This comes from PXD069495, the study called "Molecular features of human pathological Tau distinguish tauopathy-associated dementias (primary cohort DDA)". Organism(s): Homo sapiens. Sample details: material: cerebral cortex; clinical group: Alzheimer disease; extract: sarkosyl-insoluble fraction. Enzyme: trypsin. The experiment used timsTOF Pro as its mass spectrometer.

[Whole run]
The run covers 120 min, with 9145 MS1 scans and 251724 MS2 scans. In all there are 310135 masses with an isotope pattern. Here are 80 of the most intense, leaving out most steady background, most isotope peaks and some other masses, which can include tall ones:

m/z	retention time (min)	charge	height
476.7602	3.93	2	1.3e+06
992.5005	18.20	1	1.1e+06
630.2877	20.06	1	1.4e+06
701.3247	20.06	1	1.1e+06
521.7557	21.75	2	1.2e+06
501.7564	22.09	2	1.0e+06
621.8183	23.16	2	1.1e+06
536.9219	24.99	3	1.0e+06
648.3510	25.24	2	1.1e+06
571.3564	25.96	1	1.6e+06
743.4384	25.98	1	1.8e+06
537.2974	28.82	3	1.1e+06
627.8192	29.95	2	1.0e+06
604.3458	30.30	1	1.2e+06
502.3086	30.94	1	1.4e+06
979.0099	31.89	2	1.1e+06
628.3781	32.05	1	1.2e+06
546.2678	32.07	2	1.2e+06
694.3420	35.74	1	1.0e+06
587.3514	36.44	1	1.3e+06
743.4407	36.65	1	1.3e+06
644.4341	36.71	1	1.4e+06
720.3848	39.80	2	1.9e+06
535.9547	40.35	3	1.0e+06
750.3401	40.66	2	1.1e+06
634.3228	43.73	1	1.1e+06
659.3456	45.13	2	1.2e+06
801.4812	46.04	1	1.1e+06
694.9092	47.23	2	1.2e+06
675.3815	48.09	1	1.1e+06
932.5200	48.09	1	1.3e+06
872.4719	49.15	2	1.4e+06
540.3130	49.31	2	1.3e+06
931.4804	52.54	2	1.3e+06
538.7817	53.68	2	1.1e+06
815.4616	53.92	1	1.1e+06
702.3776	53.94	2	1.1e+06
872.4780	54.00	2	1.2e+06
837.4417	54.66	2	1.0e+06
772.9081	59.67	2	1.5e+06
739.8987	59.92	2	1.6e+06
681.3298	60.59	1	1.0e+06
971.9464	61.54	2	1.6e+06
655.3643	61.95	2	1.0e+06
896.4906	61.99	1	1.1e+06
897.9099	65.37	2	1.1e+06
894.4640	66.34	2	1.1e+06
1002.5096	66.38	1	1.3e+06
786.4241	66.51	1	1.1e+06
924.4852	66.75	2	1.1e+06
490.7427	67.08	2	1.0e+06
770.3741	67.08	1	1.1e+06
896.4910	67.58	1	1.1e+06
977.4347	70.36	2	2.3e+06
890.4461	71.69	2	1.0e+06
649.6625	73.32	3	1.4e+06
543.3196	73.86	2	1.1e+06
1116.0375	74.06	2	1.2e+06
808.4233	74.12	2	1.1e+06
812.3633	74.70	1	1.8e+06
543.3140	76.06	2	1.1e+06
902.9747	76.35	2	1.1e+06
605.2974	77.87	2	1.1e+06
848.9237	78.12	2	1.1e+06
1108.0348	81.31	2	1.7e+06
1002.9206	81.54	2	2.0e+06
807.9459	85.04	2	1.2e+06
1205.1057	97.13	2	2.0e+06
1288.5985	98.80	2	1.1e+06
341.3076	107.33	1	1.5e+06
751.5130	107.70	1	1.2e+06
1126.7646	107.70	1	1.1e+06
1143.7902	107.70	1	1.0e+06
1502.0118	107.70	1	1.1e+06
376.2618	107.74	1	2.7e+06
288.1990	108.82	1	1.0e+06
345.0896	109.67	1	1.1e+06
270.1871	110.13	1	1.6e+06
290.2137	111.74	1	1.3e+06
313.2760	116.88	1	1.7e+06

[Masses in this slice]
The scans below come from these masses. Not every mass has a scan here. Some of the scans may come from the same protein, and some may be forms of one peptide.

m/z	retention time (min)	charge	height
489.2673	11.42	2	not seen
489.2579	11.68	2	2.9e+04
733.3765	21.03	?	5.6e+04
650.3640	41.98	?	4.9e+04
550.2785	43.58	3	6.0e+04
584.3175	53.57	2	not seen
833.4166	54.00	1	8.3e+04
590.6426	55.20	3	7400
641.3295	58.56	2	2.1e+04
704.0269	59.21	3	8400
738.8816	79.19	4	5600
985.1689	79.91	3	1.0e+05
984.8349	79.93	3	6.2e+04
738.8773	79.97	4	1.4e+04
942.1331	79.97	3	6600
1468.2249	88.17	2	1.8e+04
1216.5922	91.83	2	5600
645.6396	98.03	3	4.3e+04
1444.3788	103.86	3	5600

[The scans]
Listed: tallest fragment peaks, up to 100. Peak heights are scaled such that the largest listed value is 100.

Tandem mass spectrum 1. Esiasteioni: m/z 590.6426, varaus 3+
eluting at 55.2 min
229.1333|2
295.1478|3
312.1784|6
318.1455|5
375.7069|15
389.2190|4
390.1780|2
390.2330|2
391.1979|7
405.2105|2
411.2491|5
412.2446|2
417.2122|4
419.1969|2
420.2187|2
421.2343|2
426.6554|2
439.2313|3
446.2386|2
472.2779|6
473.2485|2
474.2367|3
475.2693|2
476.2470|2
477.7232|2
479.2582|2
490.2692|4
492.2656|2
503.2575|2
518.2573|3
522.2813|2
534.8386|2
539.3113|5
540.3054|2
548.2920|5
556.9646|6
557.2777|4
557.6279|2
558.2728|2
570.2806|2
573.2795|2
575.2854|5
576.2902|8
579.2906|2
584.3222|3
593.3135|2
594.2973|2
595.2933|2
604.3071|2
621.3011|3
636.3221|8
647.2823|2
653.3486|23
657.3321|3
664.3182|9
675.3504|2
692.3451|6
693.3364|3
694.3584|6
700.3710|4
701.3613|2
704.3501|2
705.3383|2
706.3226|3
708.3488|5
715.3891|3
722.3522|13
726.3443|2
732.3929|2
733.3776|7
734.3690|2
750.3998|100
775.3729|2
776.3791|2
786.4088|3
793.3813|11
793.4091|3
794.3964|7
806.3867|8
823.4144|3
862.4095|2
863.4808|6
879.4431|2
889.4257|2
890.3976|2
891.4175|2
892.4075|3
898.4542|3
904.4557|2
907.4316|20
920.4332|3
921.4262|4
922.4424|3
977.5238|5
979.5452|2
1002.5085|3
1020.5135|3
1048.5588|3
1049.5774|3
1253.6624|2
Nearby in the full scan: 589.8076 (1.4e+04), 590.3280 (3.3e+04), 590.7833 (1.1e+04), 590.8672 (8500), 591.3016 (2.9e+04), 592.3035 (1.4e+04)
Proposed peptide: TPGYVGFANLPNQVHR (98%)
Peak labels: 295.1478 (y2-NH3); 312.1784 (y2); 318.1455 (int PGY); 375.7069 (y6^2); 390.1780 (int GFAN); 391.1979 (a4); 411.2491 (y3); 417.2122 (int PGYV); 419.1969 (b4); 439.2313 (int NLPN); 446.2386 (int FANL); 474.2367 (int PGYVG); 490.2692 (a5); 518.2573 (b5); 522.2813 (y4-NH3); 539.3113 (y4); 557.2777 (b6-H2O); 575.2854 (b6); 576.2902 (int PNQVH); 621.3011 (int PGYVGF); 636.3221 (y5-NH3); 653.3486 (y5); 694.3584 (a7); 704.3501 (b7-H2O); 722.3522 (b7); 733.3776 (y6-NH3); 750.3998 (y6); 775.3729 (b8-H2O); 786.4088 (y14^2); 793.3813 (b8); 863.4808 (y7); 879.4431 (a9); 889.4257 (b9-H2O); 890.3976 (b9-NH3); 907.4316 (b9); 977.5238 (y8); 1002.5085 (b10-H2O); 1020.5135 (b10); 1048.5588 (y9)

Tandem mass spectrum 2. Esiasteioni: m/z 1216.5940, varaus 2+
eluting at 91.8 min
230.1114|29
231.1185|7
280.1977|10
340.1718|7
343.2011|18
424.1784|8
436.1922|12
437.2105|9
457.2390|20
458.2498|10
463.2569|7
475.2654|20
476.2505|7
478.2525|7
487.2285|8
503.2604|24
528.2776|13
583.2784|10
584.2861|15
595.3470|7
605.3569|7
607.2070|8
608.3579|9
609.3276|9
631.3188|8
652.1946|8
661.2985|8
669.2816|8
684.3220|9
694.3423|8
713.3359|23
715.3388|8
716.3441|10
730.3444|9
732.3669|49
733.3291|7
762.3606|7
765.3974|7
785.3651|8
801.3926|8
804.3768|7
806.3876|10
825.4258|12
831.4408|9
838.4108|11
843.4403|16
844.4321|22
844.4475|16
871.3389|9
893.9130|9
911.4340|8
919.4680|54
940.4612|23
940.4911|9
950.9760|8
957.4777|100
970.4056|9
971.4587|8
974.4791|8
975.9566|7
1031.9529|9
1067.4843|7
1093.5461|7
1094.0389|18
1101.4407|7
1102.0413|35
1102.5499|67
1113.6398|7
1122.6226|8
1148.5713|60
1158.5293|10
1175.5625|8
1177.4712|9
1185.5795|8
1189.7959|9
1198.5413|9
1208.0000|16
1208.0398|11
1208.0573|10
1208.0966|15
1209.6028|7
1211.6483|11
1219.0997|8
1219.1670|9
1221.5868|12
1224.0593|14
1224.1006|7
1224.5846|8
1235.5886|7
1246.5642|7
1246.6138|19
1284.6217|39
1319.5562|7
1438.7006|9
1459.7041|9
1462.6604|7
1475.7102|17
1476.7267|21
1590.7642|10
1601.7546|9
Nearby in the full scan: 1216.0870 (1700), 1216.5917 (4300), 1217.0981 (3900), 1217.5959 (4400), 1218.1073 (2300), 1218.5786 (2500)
Proposed peptide: QQPTQFINPETPGYVGFANLPN (99%)
Peak labels: 230.1114 (y2); 343.2011 (y3); 437.2105 (b4-H2O); 457.2390 (y4); 503.2604 (int QFIN); 528.2776 (y5); 583.2784 (b5); 713.3359 (b6-NH3); 715.3388 (y7-NH3); 730.3444 (b6); 732.3669 (y7); 825.4258 (b7-H2O); 831.4408 (y8); 843.4403 (b7); 844.4475 (b7+i); 940.4612 (b8-NH3); 957.4777 (b8); 1148.5713 (y11); 1208.0966 (precursor-NH3^2); 1284.6217 (b11); 1438.7006 (b13); 1475.7102 (y14); 1601.7546 (b14)

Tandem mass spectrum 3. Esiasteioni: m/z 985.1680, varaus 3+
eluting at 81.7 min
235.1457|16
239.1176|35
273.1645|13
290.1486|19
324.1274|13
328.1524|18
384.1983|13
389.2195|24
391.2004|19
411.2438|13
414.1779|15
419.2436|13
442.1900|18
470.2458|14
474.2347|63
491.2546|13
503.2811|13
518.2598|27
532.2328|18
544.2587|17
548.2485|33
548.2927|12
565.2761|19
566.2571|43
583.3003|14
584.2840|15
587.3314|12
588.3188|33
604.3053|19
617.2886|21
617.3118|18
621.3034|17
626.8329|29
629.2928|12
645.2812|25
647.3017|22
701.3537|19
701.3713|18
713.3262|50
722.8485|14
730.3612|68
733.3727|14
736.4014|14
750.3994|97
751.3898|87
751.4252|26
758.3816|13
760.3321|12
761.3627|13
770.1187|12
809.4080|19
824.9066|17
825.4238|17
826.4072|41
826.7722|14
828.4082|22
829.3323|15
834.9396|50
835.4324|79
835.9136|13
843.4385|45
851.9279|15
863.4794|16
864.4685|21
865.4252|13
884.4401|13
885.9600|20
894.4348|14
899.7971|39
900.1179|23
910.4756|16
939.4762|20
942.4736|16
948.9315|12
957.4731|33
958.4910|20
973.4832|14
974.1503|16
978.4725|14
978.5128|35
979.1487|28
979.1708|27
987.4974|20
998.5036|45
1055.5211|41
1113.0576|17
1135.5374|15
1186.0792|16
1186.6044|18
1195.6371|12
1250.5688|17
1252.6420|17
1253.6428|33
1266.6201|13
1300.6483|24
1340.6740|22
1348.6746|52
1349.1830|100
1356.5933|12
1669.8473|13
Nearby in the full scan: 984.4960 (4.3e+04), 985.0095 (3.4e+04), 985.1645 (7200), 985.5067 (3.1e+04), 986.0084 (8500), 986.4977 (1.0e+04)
Proposed peptide: QQPTQFINPETPGYVGFANLPNQVHR as its M+1 isotope (70%); alternatively QQPTQFINPETPGYVGFAN(deam)LPNQVHR (10%)
The extra dalton could be deamidation or an isotope peak.
Peak labels for the leading candidate: 239.1176 (b2-H2O); 328.1524 (int PET); 389.2195 (int QFI); 411.2438 (y3); 442.1900 (int NPET); 474.2347 (int PTQF); 565.2761 (b5-H2O); 566.2571 (b5-NH3); 621.3034 (int PGYVGF); 626.8329 (y11^2); 713.3262 (b6-NH3); 730.3612 (b6); 733.3727 (y6-NH3); 750.3994 (y6); 825.4238 (b7-H2O); 826.4072 (b7-NH3); 834.9396 (y15^2); 843.4385 (b7); 863.4794 (y7); 939.4762 (b8-H2O); 957.4731 (b8); 979.1487 (precursor-NH3^3); 998.5036 (y18^2); 1055.5211 (y19^2); 1195.6371 (y10); 1252.6420 (y11); 1253.6428 (y11+i); 1266.6201 (b11-H2O); 1348.6746 (y24^2); 1349.1830 (y24^2+i)

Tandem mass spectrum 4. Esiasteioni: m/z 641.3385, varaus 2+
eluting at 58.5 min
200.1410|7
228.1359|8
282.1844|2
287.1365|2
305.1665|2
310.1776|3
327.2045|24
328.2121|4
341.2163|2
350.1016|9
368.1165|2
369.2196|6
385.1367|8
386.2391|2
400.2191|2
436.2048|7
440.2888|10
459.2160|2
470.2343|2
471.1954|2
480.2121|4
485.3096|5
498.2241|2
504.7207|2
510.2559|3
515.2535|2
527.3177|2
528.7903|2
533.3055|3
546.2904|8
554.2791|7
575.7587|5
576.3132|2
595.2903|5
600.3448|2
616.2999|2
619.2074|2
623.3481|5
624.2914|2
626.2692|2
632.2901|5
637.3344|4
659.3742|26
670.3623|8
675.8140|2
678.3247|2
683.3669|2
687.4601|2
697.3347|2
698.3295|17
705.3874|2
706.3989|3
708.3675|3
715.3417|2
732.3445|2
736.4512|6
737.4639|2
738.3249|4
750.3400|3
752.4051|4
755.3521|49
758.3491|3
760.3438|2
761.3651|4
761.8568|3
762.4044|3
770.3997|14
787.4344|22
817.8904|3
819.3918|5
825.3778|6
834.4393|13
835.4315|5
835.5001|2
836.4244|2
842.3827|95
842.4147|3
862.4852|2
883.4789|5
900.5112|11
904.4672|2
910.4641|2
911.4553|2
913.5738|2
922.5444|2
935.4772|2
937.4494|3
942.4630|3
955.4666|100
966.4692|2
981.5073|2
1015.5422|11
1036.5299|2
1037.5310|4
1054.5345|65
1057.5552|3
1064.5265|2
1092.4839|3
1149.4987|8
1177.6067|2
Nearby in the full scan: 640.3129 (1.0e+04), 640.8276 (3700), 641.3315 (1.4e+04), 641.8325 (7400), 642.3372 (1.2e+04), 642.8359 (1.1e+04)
Proposed peptide: NIVLSGGSTMFR (99%)
Peak labels: 200.1410 (a2); 228.1359 (b2); 305.1665 (y2-NH3); 310.1776 (b3-NH3); 327.2045 (b3); 436.2048 (y3-NH3); 440.2888 (b4); 527.3177 (b5); 554.2791 (y4); 623.3481 (b7-H2O); 624.2914 (y5-NH3); 698.3295 (y6); 738.3249 (y7-NH3); 755.3521 (y7); 842.3827 (y8); 937.4494 (y9-H2O); 942.4630 (b10-H2O); 955.4666 (y9); 1036.5299 (y10-H2O); 1054.5345 (y10)
Probably co-isolated: QSALISWQPPR [z=2] - 287.1365 (b3); 400.2191 (b4); 683.3669 (y5); 770.3997 (y6); 883.4789 (y7)

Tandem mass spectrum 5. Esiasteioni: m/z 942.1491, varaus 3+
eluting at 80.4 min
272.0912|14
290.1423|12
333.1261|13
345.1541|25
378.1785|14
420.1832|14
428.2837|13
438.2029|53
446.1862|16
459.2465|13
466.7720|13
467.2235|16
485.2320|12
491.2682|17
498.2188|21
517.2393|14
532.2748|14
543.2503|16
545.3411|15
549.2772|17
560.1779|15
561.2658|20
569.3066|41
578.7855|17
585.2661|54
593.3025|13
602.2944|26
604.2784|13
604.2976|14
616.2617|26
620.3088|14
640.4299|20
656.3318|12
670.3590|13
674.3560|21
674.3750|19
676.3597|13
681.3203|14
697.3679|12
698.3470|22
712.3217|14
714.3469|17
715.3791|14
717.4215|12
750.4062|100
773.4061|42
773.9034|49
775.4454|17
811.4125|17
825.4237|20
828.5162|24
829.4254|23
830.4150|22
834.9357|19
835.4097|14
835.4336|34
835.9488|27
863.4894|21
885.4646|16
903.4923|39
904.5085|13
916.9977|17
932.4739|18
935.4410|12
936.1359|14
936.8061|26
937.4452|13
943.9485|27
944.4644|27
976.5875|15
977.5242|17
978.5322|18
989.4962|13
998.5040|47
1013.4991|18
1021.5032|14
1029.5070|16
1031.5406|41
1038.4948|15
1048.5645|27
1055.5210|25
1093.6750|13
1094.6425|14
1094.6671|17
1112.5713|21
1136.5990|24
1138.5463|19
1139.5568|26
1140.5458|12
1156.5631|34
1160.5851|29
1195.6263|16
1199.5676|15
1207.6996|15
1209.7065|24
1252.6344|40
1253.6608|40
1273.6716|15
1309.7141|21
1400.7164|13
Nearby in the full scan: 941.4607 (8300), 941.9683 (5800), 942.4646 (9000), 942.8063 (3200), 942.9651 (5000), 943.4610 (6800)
Relative to scan 1, the neutral mass is about 1054.52 Da heavier. The peaks in common include scan 1's y6, y7, y8 and y9.
Proposed peptide: QPTQFINPETPGYVGFANLPNQVHR (99%)
Peak labels: 438.2029 (b4-NH3); 585.2661 (b5-NH3); 602.2944 (b5); 676.3597 (y12^2); 697.3679 (b6-H2O); 698.3470 (b6-NH3); 715.3791 (b6); 750.4062 (y6); 811.4125 (b7-H2O); 829.4254 (b7); 834.9357 (y15^2); 835.4336 (y15^2+i); 863.4894 (y7); 885.4646 (y16^2); 936.1359 (precursor-H2O^3); 977.5242 (y8); 978.5322 (y8+i); 989.4962 (y18-H2O^2); 998.5040 (y18^2); 1031.5406 (y9-NH3); 1038.4948 (b9-NH3); 1048.5645 (y9); 1055.5210 (b9); 1138.5463 (b10-H2O); 1139.5568 (b10-NH3); 1156.5631 (b10); 1195.6263 (y10); 1252.6344 (y11)

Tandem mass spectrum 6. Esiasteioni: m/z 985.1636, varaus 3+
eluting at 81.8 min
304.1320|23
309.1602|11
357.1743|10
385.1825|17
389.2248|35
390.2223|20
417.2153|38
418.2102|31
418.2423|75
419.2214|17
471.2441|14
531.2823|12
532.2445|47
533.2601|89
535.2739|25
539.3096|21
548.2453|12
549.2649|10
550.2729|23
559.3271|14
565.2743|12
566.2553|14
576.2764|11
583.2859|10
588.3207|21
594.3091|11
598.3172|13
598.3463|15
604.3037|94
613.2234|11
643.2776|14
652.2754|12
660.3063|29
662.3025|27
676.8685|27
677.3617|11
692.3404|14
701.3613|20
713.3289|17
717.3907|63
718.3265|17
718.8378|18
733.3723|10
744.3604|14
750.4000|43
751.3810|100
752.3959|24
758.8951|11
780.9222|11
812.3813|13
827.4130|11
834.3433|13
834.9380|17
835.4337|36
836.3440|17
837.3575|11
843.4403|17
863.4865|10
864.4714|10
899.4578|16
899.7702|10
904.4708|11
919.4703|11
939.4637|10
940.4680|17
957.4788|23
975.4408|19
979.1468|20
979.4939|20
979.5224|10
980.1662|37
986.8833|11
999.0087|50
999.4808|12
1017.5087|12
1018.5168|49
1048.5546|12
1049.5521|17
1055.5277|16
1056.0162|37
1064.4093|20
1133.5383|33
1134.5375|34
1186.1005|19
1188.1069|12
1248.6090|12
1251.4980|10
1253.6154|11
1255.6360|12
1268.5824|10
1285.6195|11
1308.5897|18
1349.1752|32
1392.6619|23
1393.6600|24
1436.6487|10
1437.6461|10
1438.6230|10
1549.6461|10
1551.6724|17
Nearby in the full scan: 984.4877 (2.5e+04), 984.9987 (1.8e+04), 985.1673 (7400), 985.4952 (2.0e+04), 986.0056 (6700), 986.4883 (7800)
Relative to scan 2, the neutral mass is about 521.30 Da heavier. Recurring here: scan 2's b5, b7 and b8. Moved by the same mass: scan 2's y5 to 1049.5521 (y9 here).
Proposed peptide: QQPTQFINPETPGYVGFAN(deam)LPNQVHR (55%); alternatively QQPTQFINPETPGYVGFANLPN(deam)QVHR (20%)
Positional isomers that this scan does not fully resolve.
Peak labels for the leading candidate: 417.2153 (int PGYV); 539.3096 (y4); 565.2743 (b5-H2O); 566.2553 (b5-NH3); 583.2859 (b5); 676.8685 (y12^2); 701.3613 (int PTQFIN); 713.3289 (b6-NH3); 733.3723 (y6-NH3); 750.4000 (y6); 835.4337 (y15^2); 843.4403 (b7); 863.4865 (y7); 939.4637 (b8-H2O); 940.4680 (b8-NH3); 957.4788 (b8); 979.1468 (precursor-H2O^3); 979.4939 (precursor-NH3^3); 999.0087 (y18^2); 1049.5521 (y9); 1056.0162 (y19^2); 1186.1005 (y21^2); 1253.6154 (y11); 1349.1752 (y24^2)

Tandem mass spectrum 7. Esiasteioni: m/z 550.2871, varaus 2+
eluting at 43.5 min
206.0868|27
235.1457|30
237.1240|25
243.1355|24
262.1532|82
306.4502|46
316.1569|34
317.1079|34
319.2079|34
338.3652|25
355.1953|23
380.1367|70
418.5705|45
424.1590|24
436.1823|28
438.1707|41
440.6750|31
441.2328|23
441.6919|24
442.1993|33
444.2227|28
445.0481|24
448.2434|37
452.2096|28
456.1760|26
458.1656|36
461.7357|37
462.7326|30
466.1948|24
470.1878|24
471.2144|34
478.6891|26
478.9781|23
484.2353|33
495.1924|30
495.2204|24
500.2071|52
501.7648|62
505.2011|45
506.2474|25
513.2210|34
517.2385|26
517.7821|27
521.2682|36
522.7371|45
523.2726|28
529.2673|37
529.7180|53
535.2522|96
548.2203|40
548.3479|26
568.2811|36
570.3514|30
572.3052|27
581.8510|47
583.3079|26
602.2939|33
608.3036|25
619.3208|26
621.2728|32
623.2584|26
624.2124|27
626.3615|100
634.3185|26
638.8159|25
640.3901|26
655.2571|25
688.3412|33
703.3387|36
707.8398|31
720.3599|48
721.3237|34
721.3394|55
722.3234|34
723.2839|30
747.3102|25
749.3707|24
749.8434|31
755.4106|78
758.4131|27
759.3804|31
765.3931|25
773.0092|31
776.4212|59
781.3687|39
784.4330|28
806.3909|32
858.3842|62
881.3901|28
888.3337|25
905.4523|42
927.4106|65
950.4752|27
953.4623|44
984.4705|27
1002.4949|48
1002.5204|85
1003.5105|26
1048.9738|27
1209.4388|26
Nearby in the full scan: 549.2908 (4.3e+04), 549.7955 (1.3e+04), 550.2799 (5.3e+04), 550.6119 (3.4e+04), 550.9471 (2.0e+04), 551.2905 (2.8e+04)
Proposed peptide: PPEQSLETAK (85%)
Peak labels: 444.2227 (y8-H2O^2); 448.2434 (y4); 452.2096 (b4); 501.7648 (y9^2); 634.3185 (b6-H2O); 758.4131 (y7-H2O); 759.3804 (y7-NH3); 776.4212 (y7); 781.3687 (b7); 905.4523 (y8); 953.4623 (b9); 1002.5204 (y9)

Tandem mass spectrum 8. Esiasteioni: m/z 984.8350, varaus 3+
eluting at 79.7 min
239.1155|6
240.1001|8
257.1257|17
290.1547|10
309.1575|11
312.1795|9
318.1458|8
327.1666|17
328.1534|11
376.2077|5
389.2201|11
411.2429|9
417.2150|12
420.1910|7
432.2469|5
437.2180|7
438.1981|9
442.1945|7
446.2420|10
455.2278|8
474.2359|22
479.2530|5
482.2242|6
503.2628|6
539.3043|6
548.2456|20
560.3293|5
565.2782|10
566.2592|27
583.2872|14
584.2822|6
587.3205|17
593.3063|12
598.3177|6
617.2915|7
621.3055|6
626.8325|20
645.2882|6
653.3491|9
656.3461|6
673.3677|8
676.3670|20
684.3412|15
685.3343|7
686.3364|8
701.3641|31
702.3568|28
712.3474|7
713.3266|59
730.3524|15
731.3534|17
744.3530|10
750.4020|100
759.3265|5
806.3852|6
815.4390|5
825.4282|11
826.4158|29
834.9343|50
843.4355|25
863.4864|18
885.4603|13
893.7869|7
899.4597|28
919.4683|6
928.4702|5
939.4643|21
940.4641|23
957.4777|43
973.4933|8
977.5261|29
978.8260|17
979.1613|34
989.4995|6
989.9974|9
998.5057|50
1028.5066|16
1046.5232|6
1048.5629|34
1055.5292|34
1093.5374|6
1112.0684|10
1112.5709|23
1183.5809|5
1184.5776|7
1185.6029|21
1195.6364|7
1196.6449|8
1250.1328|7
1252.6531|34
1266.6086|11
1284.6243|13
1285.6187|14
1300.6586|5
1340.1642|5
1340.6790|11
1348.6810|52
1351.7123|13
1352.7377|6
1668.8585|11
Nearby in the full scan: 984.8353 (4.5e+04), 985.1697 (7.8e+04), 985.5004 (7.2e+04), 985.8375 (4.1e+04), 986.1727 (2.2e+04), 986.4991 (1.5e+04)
Compared with scan 5, the neutral mass is about 128.06 Da heavier. The peaks in common include that scan's y8, y9, y10, y11, y12^2, y15^2, y16^2 and y18^2. Moved by the same mass: scan 5's b5 to 730.3524 (b6 here), b6 to 843.4355 (b7 here), b7 to 957.4777 (b8 here), b9 to 1183.5809 (b10 here), b10 to 1284.6243 (b11 here).
Proposed peptide: QQPTQFINPETPGYVGFANLPNQVHR (99%)
Peak labels: 239.1155 (b2-H2O); 240.1001 (b2-NH3); 257.1257 (b2); 309.1575 (int QPT-H2O); 312.1795 (y2); 318.1458 (int PGY); 327.1666 (int QPT); 328.1534 (int PET); 389.2201 (int QFI); 411.2429 (y3); 417.2150 (int PGYV); 432.2469 (y7^2); 437.2180 (b4-H2O); 438.1981 (b4-NH3); 442.1945 (int NPET); 446.2420 (int FANL); 455.2278 (b4); 474.2359 (int PTQF); 482.2242 (int PETPG); 503.2628 (int QFIN); 539.3043 (y4); 565.2782 (b5-H2O); 566.2592 (b5-NH3); 583.2872 (b5); 587.3205 (int PTQFI); 598.3177 (y10^2); 621.3055 (int PGYVGF); 626.8325 (y11^2); 645.2882 (int PETPGY); 653.3491 (y5); 676.3670 (y12^2); 701.3641 (int PTQFIN); 702.3568 (a6); 712.3474 (b6-H2O); 713.3266 (b6-NH3); 730.3524 (b6); 750.4020 (y6); 815.4390 (a7); 825.4282 (b7-H2O); 826.4158 (b7-NH3); 834.9343 (y15^2); 843.4355 (b7); 863.4864 (y7); 885.4603 (y16^2); 899.4597 (y24^3); 939.4643 (b8-H2O); 940.4641 (b8-NH3); 957.4777 (b8); 977.5261 (y8); 978.8260 (precursor-H2O^3); 979.1613 (precursor-NH3^3); 989.4995 (y18-H2O^2); 989.9974 (y18-NH3^2); 998.5057 (y18^2); 1046.5232 (y19-H2O^2); 1048.5629 (y9); 1055.5292 (y19^2); 1112.0684 (y20^2); 1112.5709 (y20^2+i); 1183.5809 (b10); 1184.5776 (b10+i); 1185.6029 (y21^2); 1195.6364 (y10); 1196.6449 (y10+i); 1252.6531 (y11); 1266.6086 (b11-H2O); 1284.6243 (b11); 1285.6187 (b11+i); 1340.1642 (y24-NH3^2); 1348.6810 (y24^2); 1351.7123 (y12); 1668.8585 (y15)

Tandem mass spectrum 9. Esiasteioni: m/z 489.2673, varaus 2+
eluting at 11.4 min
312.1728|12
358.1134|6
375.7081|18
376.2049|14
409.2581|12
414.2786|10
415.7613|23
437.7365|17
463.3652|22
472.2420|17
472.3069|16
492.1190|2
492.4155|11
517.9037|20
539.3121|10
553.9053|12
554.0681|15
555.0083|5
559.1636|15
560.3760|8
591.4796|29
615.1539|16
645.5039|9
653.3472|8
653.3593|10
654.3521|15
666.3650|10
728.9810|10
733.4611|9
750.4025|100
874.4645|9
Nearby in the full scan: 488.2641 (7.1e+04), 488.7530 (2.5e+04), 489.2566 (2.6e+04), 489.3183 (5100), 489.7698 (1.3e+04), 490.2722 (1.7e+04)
Compared with scan 1, the neutral mass is about 792.39 Da lighter. Shared peaks include that scan's y2, y4, y5, y6 and y6^2.
Proposed peptide: NLPNQVHR (95%)
Peak labels: 312.1728 (y2); 375.7081 (y6^2); 539.3121 (y4); 653.3472 (y5); 666.3650 (b6); 750.4025 (y6)

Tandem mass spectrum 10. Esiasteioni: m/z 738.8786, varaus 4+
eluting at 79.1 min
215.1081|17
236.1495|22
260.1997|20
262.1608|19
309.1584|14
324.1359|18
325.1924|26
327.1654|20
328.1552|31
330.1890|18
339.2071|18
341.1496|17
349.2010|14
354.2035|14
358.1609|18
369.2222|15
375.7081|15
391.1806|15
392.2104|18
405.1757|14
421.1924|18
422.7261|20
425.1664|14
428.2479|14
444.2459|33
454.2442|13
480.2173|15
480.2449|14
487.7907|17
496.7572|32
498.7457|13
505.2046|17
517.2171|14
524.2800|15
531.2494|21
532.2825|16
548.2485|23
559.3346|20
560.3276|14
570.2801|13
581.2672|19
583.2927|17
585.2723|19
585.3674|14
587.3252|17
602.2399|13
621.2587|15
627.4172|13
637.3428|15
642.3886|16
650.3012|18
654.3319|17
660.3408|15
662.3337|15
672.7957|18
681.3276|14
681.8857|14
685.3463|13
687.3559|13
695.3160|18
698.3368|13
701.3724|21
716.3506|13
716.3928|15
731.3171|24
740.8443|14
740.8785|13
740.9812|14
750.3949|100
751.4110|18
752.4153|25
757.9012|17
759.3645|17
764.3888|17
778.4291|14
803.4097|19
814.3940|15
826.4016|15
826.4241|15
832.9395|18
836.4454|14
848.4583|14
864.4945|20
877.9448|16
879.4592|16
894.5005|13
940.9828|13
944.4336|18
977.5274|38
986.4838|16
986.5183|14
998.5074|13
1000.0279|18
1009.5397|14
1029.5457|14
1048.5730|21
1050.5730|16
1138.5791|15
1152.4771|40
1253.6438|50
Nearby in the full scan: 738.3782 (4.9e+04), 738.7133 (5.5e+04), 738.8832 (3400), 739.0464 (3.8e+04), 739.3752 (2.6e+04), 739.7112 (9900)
Same neutral mass as scan 8, in a different charge state. Recurring here: scan 8's b5, y6, y8, y9 and y18^2.
Proposed peptide: QQPTQFINPETPGYVGFANLPNQVHR (60%)
Peak labels: 375.7081 (y6^2); 583.2927 (b5); 750.3949 (y6); 757.9012 (y13^2); 826.4016 (b7-NH3); 826.4241 (y15-NH3^2); 940.9828 (y17-H2O^2); 977.5274 (y8); 998.5074 (y18^2); 1048.5730 (y9)

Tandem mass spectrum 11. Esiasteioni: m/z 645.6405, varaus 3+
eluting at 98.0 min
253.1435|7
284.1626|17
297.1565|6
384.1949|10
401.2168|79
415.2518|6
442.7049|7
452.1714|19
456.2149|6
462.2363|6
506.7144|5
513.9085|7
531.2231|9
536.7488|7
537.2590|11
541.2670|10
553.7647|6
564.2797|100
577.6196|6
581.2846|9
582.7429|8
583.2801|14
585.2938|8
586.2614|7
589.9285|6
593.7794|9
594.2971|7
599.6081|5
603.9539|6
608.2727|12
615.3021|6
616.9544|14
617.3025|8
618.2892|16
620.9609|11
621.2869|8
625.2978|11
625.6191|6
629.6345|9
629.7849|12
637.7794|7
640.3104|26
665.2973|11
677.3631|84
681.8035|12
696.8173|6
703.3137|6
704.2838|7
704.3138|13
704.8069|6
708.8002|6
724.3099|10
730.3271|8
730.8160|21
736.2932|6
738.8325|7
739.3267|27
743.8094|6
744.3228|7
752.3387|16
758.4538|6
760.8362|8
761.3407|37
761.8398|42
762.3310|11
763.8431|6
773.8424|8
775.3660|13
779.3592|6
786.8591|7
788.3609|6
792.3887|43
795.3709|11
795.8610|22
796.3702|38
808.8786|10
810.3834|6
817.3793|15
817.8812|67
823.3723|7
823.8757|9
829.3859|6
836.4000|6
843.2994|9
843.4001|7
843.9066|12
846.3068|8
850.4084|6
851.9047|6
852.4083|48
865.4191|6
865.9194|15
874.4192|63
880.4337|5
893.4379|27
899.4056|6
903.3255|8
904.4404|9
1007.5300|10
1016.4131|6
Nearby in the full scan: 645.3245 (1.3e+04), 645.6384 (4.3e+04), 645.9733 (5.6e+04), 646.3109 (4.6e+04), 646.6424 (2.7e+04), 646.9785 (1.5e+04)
Proposed peptide: unassigned

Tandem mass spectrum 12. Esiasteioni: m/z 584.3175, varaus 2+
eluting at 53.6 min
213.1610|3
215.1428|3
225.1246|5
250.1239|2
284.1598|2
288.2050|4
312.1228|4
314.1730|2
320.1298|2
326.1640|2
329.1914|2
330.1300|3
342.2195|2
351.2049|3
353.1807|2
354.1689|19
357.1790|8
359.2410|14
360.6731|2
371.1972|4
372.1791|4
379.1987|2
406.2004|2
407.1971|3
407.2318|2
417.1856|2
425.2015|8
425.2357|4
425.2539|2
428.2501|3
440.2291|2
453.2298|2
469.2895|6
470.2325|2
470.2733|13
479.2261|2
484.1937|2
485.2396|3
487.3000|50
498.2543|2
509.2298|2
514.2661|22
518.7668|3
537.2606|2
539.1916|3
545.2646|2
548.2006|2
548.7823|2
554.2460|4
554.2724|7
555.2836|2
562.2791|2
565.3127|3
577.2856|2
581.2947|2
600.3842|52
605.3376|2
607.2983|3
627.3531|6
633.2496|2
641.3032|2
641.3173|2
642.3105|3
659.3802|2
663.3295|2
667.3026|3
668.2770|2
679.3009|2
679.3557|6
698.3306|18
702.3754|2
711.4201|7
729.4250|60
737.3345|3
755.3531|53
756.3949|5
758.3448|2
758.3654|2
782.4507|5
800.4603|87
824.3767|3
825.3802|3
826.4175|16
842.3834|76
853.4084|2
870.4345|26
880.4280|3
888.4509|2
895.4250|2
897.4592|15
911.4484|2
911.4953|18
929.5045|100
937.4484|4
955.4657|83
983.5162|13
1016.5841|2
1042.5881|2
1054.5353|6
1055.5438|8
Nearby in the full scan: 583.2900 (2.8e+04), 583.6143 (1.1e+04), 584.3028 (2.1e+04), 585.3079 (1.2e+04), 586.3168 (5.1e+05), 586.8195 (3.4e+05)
Against scan 4, this peptide measures about 114.04 Da lighter. Shared peaks include scan 4's y4, y6, y7, y8, y9 and y10. Shifted by that mass: that scan's b3 to 213.1610 (b2 here).
Proposed peptide: IVLSGGSTMFR (99%)
Peak labels: 213.1610 (b2); 320.1298 (int STM); 453.2298 (y3); 518.7668 (y10-H2O^2); 554.2724 (y4); 641.3032 (y5); 698.3306 (y6); 737.3345 (y7-H2O); 755.3531 (y7); 824.3767 (y8-H2O); 842.3834 (y8); 937.4484 (y9-H2O); 955.4657 (y9); 1054.5353 (y10)

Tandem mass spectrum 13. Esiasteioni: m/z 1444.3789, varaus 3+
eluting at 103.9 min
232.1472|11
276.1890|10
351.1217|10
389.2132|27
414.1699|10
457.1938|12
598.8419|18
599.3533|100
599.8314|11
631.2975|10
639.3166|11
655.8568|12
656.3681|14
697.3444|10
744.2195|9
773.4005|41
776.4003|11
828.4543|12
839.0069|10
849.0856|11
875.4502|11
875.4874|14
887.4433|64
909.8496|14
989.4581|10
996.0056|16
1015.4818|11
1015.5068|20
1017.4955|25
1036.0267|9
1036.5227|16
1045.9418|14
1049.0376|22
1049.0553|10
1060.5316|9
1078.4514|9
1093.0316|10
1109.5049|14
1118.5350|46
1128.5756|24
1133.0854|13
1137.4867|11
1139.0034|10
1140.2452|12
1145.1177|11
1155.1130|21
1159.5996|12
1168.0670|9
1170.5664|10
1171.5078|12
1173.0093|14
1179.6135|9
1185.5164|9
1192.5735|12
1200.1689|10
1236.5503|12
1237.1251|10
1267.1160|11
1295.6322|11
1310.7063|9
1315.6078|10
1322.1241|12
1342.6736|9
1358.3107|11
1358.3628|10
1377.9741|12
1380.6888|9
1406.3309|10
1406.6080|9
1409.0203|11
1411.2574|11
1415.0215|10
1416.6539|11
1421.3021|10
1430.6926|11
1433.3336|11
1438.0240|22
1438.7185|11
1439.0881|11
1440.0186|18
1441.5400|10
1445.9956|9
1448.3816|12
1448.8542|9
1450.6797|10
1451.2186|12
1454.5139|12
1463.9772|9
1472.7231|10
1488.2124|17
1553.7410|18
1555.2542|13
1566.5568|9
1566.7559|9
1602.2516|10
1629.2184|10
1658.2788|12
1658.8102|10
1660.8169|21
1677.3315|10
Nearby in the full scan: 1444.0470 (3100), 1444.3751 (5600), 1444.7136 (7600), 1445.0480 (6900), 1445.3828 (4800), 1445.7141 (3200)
Proposed peptide: FLGPEIFFHPEFAN(deam)PDFTQPISEVVDEVIQNC(pam)PIDVR (75%)
Peak labels: 389.2132 (y3); 599.3533 (y5); 773.4005 (y6); 887.4433 (y7); 1015.5068 (y8); 1109.5049 (b19-H2O^2); 1118.5350 (b19^2); 1128.5756 (y9); 1267.1160 (b22^2); 1342.6736 (y23^2); 1430.6926 (b25^2); 1438.7185 (precursor-NH3^3); 1488.2124 (b26^2); 1553.7410 (y13-NH3); 1602.2516 (b28^2); 1658.8102 (b29^2)

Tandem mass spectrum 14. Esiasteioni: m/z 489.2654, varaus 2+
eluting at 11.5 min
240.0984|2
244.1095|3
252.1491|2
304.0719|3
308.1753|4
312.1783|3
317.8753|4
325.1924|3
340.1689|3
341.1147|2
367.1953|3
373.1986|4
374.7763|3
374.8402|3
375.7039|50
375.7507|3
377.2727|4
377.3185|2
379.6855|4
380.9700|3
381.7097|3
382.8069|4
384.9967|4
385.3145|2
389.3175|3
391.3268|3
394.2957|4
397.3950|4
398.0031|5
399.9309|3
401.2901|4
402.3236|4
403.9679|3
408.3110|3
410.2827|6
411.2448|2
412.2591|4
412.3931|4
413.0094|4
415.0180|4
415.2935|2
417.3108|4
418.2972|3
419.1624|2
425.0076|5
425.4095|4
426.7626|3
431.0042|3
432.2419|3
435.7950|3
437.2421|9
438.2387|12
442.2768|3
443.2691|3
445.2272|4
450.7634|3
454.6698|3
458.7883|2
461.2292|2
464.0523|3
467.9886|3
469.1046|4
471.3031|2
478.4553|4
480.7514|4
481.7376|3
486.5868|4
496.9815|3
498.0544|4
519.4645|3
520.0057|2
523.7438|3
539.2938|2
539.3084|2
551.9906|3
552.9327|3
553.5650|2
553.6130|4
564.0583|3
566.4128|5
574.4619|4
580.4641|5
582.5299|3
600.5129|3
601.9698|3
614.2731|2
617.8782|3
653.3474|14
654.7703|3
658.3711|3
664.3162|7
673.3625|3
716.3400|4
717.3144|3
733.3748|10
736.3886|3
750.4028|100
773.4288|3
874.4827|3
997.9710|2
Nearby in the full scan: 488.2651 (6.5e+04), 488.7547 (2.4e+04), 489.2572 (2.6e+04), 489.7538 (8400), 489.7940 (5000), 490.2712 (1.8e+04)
The same precursor as scan 9 and at about the same time. Shared peaks include that scan's y2, y4, y5, y6 and y6^2.
Proposed peptide: NLPNQVHR (99%)
Peak labels: 312.1783 (y2); 325.1924 (b3); 367.1953 (y6-NH3^2); 375.7039 (y6^2); 411.2448 (y3); 432.2419 (y7^2); 480.7514 (precursor-NH3^2); 539.3084 (y4); 653.3474 (y5); 733.3748 (y6-NH3); 750.4028 (y6)

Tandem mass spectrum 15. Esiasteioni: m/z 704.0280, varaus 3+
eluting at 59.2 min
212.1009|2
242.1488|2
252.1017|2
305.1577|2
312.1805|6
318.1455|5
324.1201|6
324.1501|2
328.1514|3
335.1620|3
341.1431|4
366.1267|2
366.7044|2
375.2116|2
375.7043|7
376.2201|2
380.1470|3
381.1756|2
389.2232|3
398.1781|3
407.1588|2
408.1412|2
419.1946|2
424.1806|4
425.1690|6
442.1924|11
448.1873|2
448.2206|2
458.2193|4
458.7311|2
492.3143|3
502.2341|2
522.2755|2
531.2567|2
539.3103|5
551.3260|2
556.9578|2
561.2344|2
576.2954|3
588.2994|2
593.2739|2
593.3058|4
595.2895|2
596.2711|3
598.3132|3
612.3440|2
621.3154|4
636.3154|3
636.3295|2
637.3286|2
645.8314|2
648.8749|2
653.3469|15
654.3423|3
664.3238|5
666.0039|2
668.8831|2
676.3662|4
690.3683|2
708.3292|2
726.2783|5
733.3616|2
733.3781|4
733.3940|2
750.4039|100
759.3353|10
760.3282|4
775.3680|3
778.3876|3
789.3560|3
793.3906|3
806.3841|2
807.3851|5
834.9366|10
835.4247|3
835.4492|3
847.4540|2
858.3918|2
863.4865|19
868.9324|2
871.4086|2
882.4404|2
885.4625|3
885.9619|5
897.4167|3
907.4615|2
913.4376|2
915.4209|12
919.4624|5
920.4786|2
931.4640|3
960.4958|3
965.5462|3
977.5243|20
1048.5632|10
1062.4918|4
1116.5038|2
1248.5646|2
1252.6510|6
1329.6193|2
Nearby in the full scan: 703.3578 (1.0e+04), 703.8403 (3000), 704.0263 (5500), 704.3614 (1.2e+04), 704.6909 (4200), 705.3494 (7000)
Relative to scan 1, this peptide measures about 340.16 Da heavier. The peaks in common include that scan's y2, y4, y5, y6, y6^2, y7, y8 and y9. Moved by the same mass: scan 1's b4 to 759.3353 (b7 here), b6 to 915.4209 (b9 here), b7 to 1062.4918 (b10 here).
Proposed peptide: NPETPGYVGFANLPNQVHR (99%)
Peak labels: 212.1009 (b2); 312.1805 (y2); 318.1455 (int PGY); 324.1201 (b3-NH3); 328.1514 (int PET); 341.1431 (b3); 375.7043 (y6^2); 419.1946 (int TPGY); 424.1806 (b4-H2O); 425.1690 (b4-NH3); 442.1924 (b4); 522.2755 (y4-NH3); 539.3103 (y4); 596.2711 (b6); 598.3132 (y10^2); 636.3154 (y5-NH3); 653.3469 (y5); 666.0039 (y18^3); 676.3662 (y12^2); 733.3781 (y6-NH3); 750.4039 (y6); 759.3353 (b7); 834.9366 (y15^2); 858.3918 (b8); 863.4865 (y7); 885.4625 (y16^2); 885.9619 (y16^2+i); 897.4167 (b9-H2O); 915.4209 (b9); 960.4958 (y8-NH3); 977.5243 (y8); 1048.5632 (y9); 1062.4918 (b10); 1116.5038 (b11-NH3); 1252.6510 (y11)

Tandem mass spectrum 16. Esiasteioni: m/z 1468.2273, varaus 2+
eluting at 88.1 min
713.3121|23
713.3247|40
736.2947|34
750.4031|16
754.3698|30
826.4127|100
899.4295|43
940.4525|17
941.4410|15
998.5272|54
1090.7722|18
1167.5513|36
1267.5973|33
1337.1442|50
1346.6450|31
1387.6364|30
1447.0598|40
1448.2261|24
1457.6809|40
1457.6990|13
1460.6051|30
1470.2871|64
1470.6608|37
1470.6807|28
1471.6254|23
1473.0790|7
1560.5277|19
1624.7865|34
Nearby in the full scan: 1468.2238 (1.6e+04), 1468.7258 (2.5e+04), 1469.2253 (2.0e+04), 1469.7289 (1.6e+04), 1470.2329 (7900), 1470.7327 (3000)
Against scan 8, this peptide measures about 17.04 Da lighter. Recurring here: that scan's y6. Shifted by that mass: scan 8's b6 to 713.3247, b8 to 940.4525, b11 to 1267.5973.
Proposed peptide: (pyro)-QQPTQFINPETPGYVGFANLPNQVHR (60%)
Peak labels: 713.3247 (b6); 750.4031 (y6); 826.4127 (b7); 940.4525 (b8); 1267.5973 (b11); 1346.6450 (b12-H2O)

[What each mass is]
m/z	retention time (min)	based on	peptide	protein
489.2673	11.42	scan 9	NLPNQVHR	SEPTIN2
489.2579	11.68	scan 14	NLPNQVHR	SEPTIN2
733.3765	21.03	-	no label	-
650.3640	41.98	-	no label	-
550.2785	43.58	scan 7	PPEQSLETAK	ACTR3 (or a close relative)
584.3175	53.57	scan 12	IVLSGGSTMFR	ACTR3
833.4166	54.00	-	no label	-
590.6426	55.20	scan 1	TPGYVGFANLPNQVHR	SEPTIN2
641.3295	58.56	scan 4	NIVLSGGSTMFR	ACTR3
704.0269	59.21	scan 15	NPETPGYVGFANLPNQVHR	SEPTIN2
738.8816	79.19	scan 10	QQPTQFINPETPGYVGFANLPNQVHR (uncertain)	SEPTIN2, if the peptide is right
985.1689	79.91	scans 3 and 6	QQPTQFINPETPGYVGFANLPNQVHR as its M+1 isotope (uncertain)	SEPTIN2
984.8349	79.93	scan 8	QQPTQFINPETPGYVGFANLPNQVHR	SEPTIN2
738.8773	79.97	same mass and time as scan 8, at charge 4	QQPTQFINPETPGYVGFANLPNQVHR	SEPTIN2
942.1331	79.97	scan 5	QPTQFINPETPGYVGFANLPNQVHR	SEPTIN2
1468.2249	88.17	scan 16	(pyro)-QQPTQFINPETPGYVGFANLPNQVHR (uncertain)	SEPTIN2, if the peptide is right
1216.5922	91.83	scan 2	QQPTQFINPETPGYVGFANLPN	SEPTIN2
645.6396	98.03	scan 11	no label	-
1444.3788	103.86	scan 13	FLGPEIFFHPEFAN(deam)PDFTQPISEVVDEVIQNC(pam)PIDVR (uncertain)	ACTR3, if the peptide is right

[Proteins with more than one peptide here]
- Scans 1, 2, 3, 5, 8, 9, 14 and 15: 6 peptides of Septin-2 (SEPTIN2, Q15019). These scans cover residues 4-29 of its 361 residues. Scans 6, 10 and 16 may belong here too.
- Scans 4, 7 and 12: 3 peptides of Actin-related protein 3 (ACTR3, P61158). These scans cover residues 216-225 and 318-329 of its 418 residues. 1 of the peptides could also come from a close relative. Scan 13 may belong here too.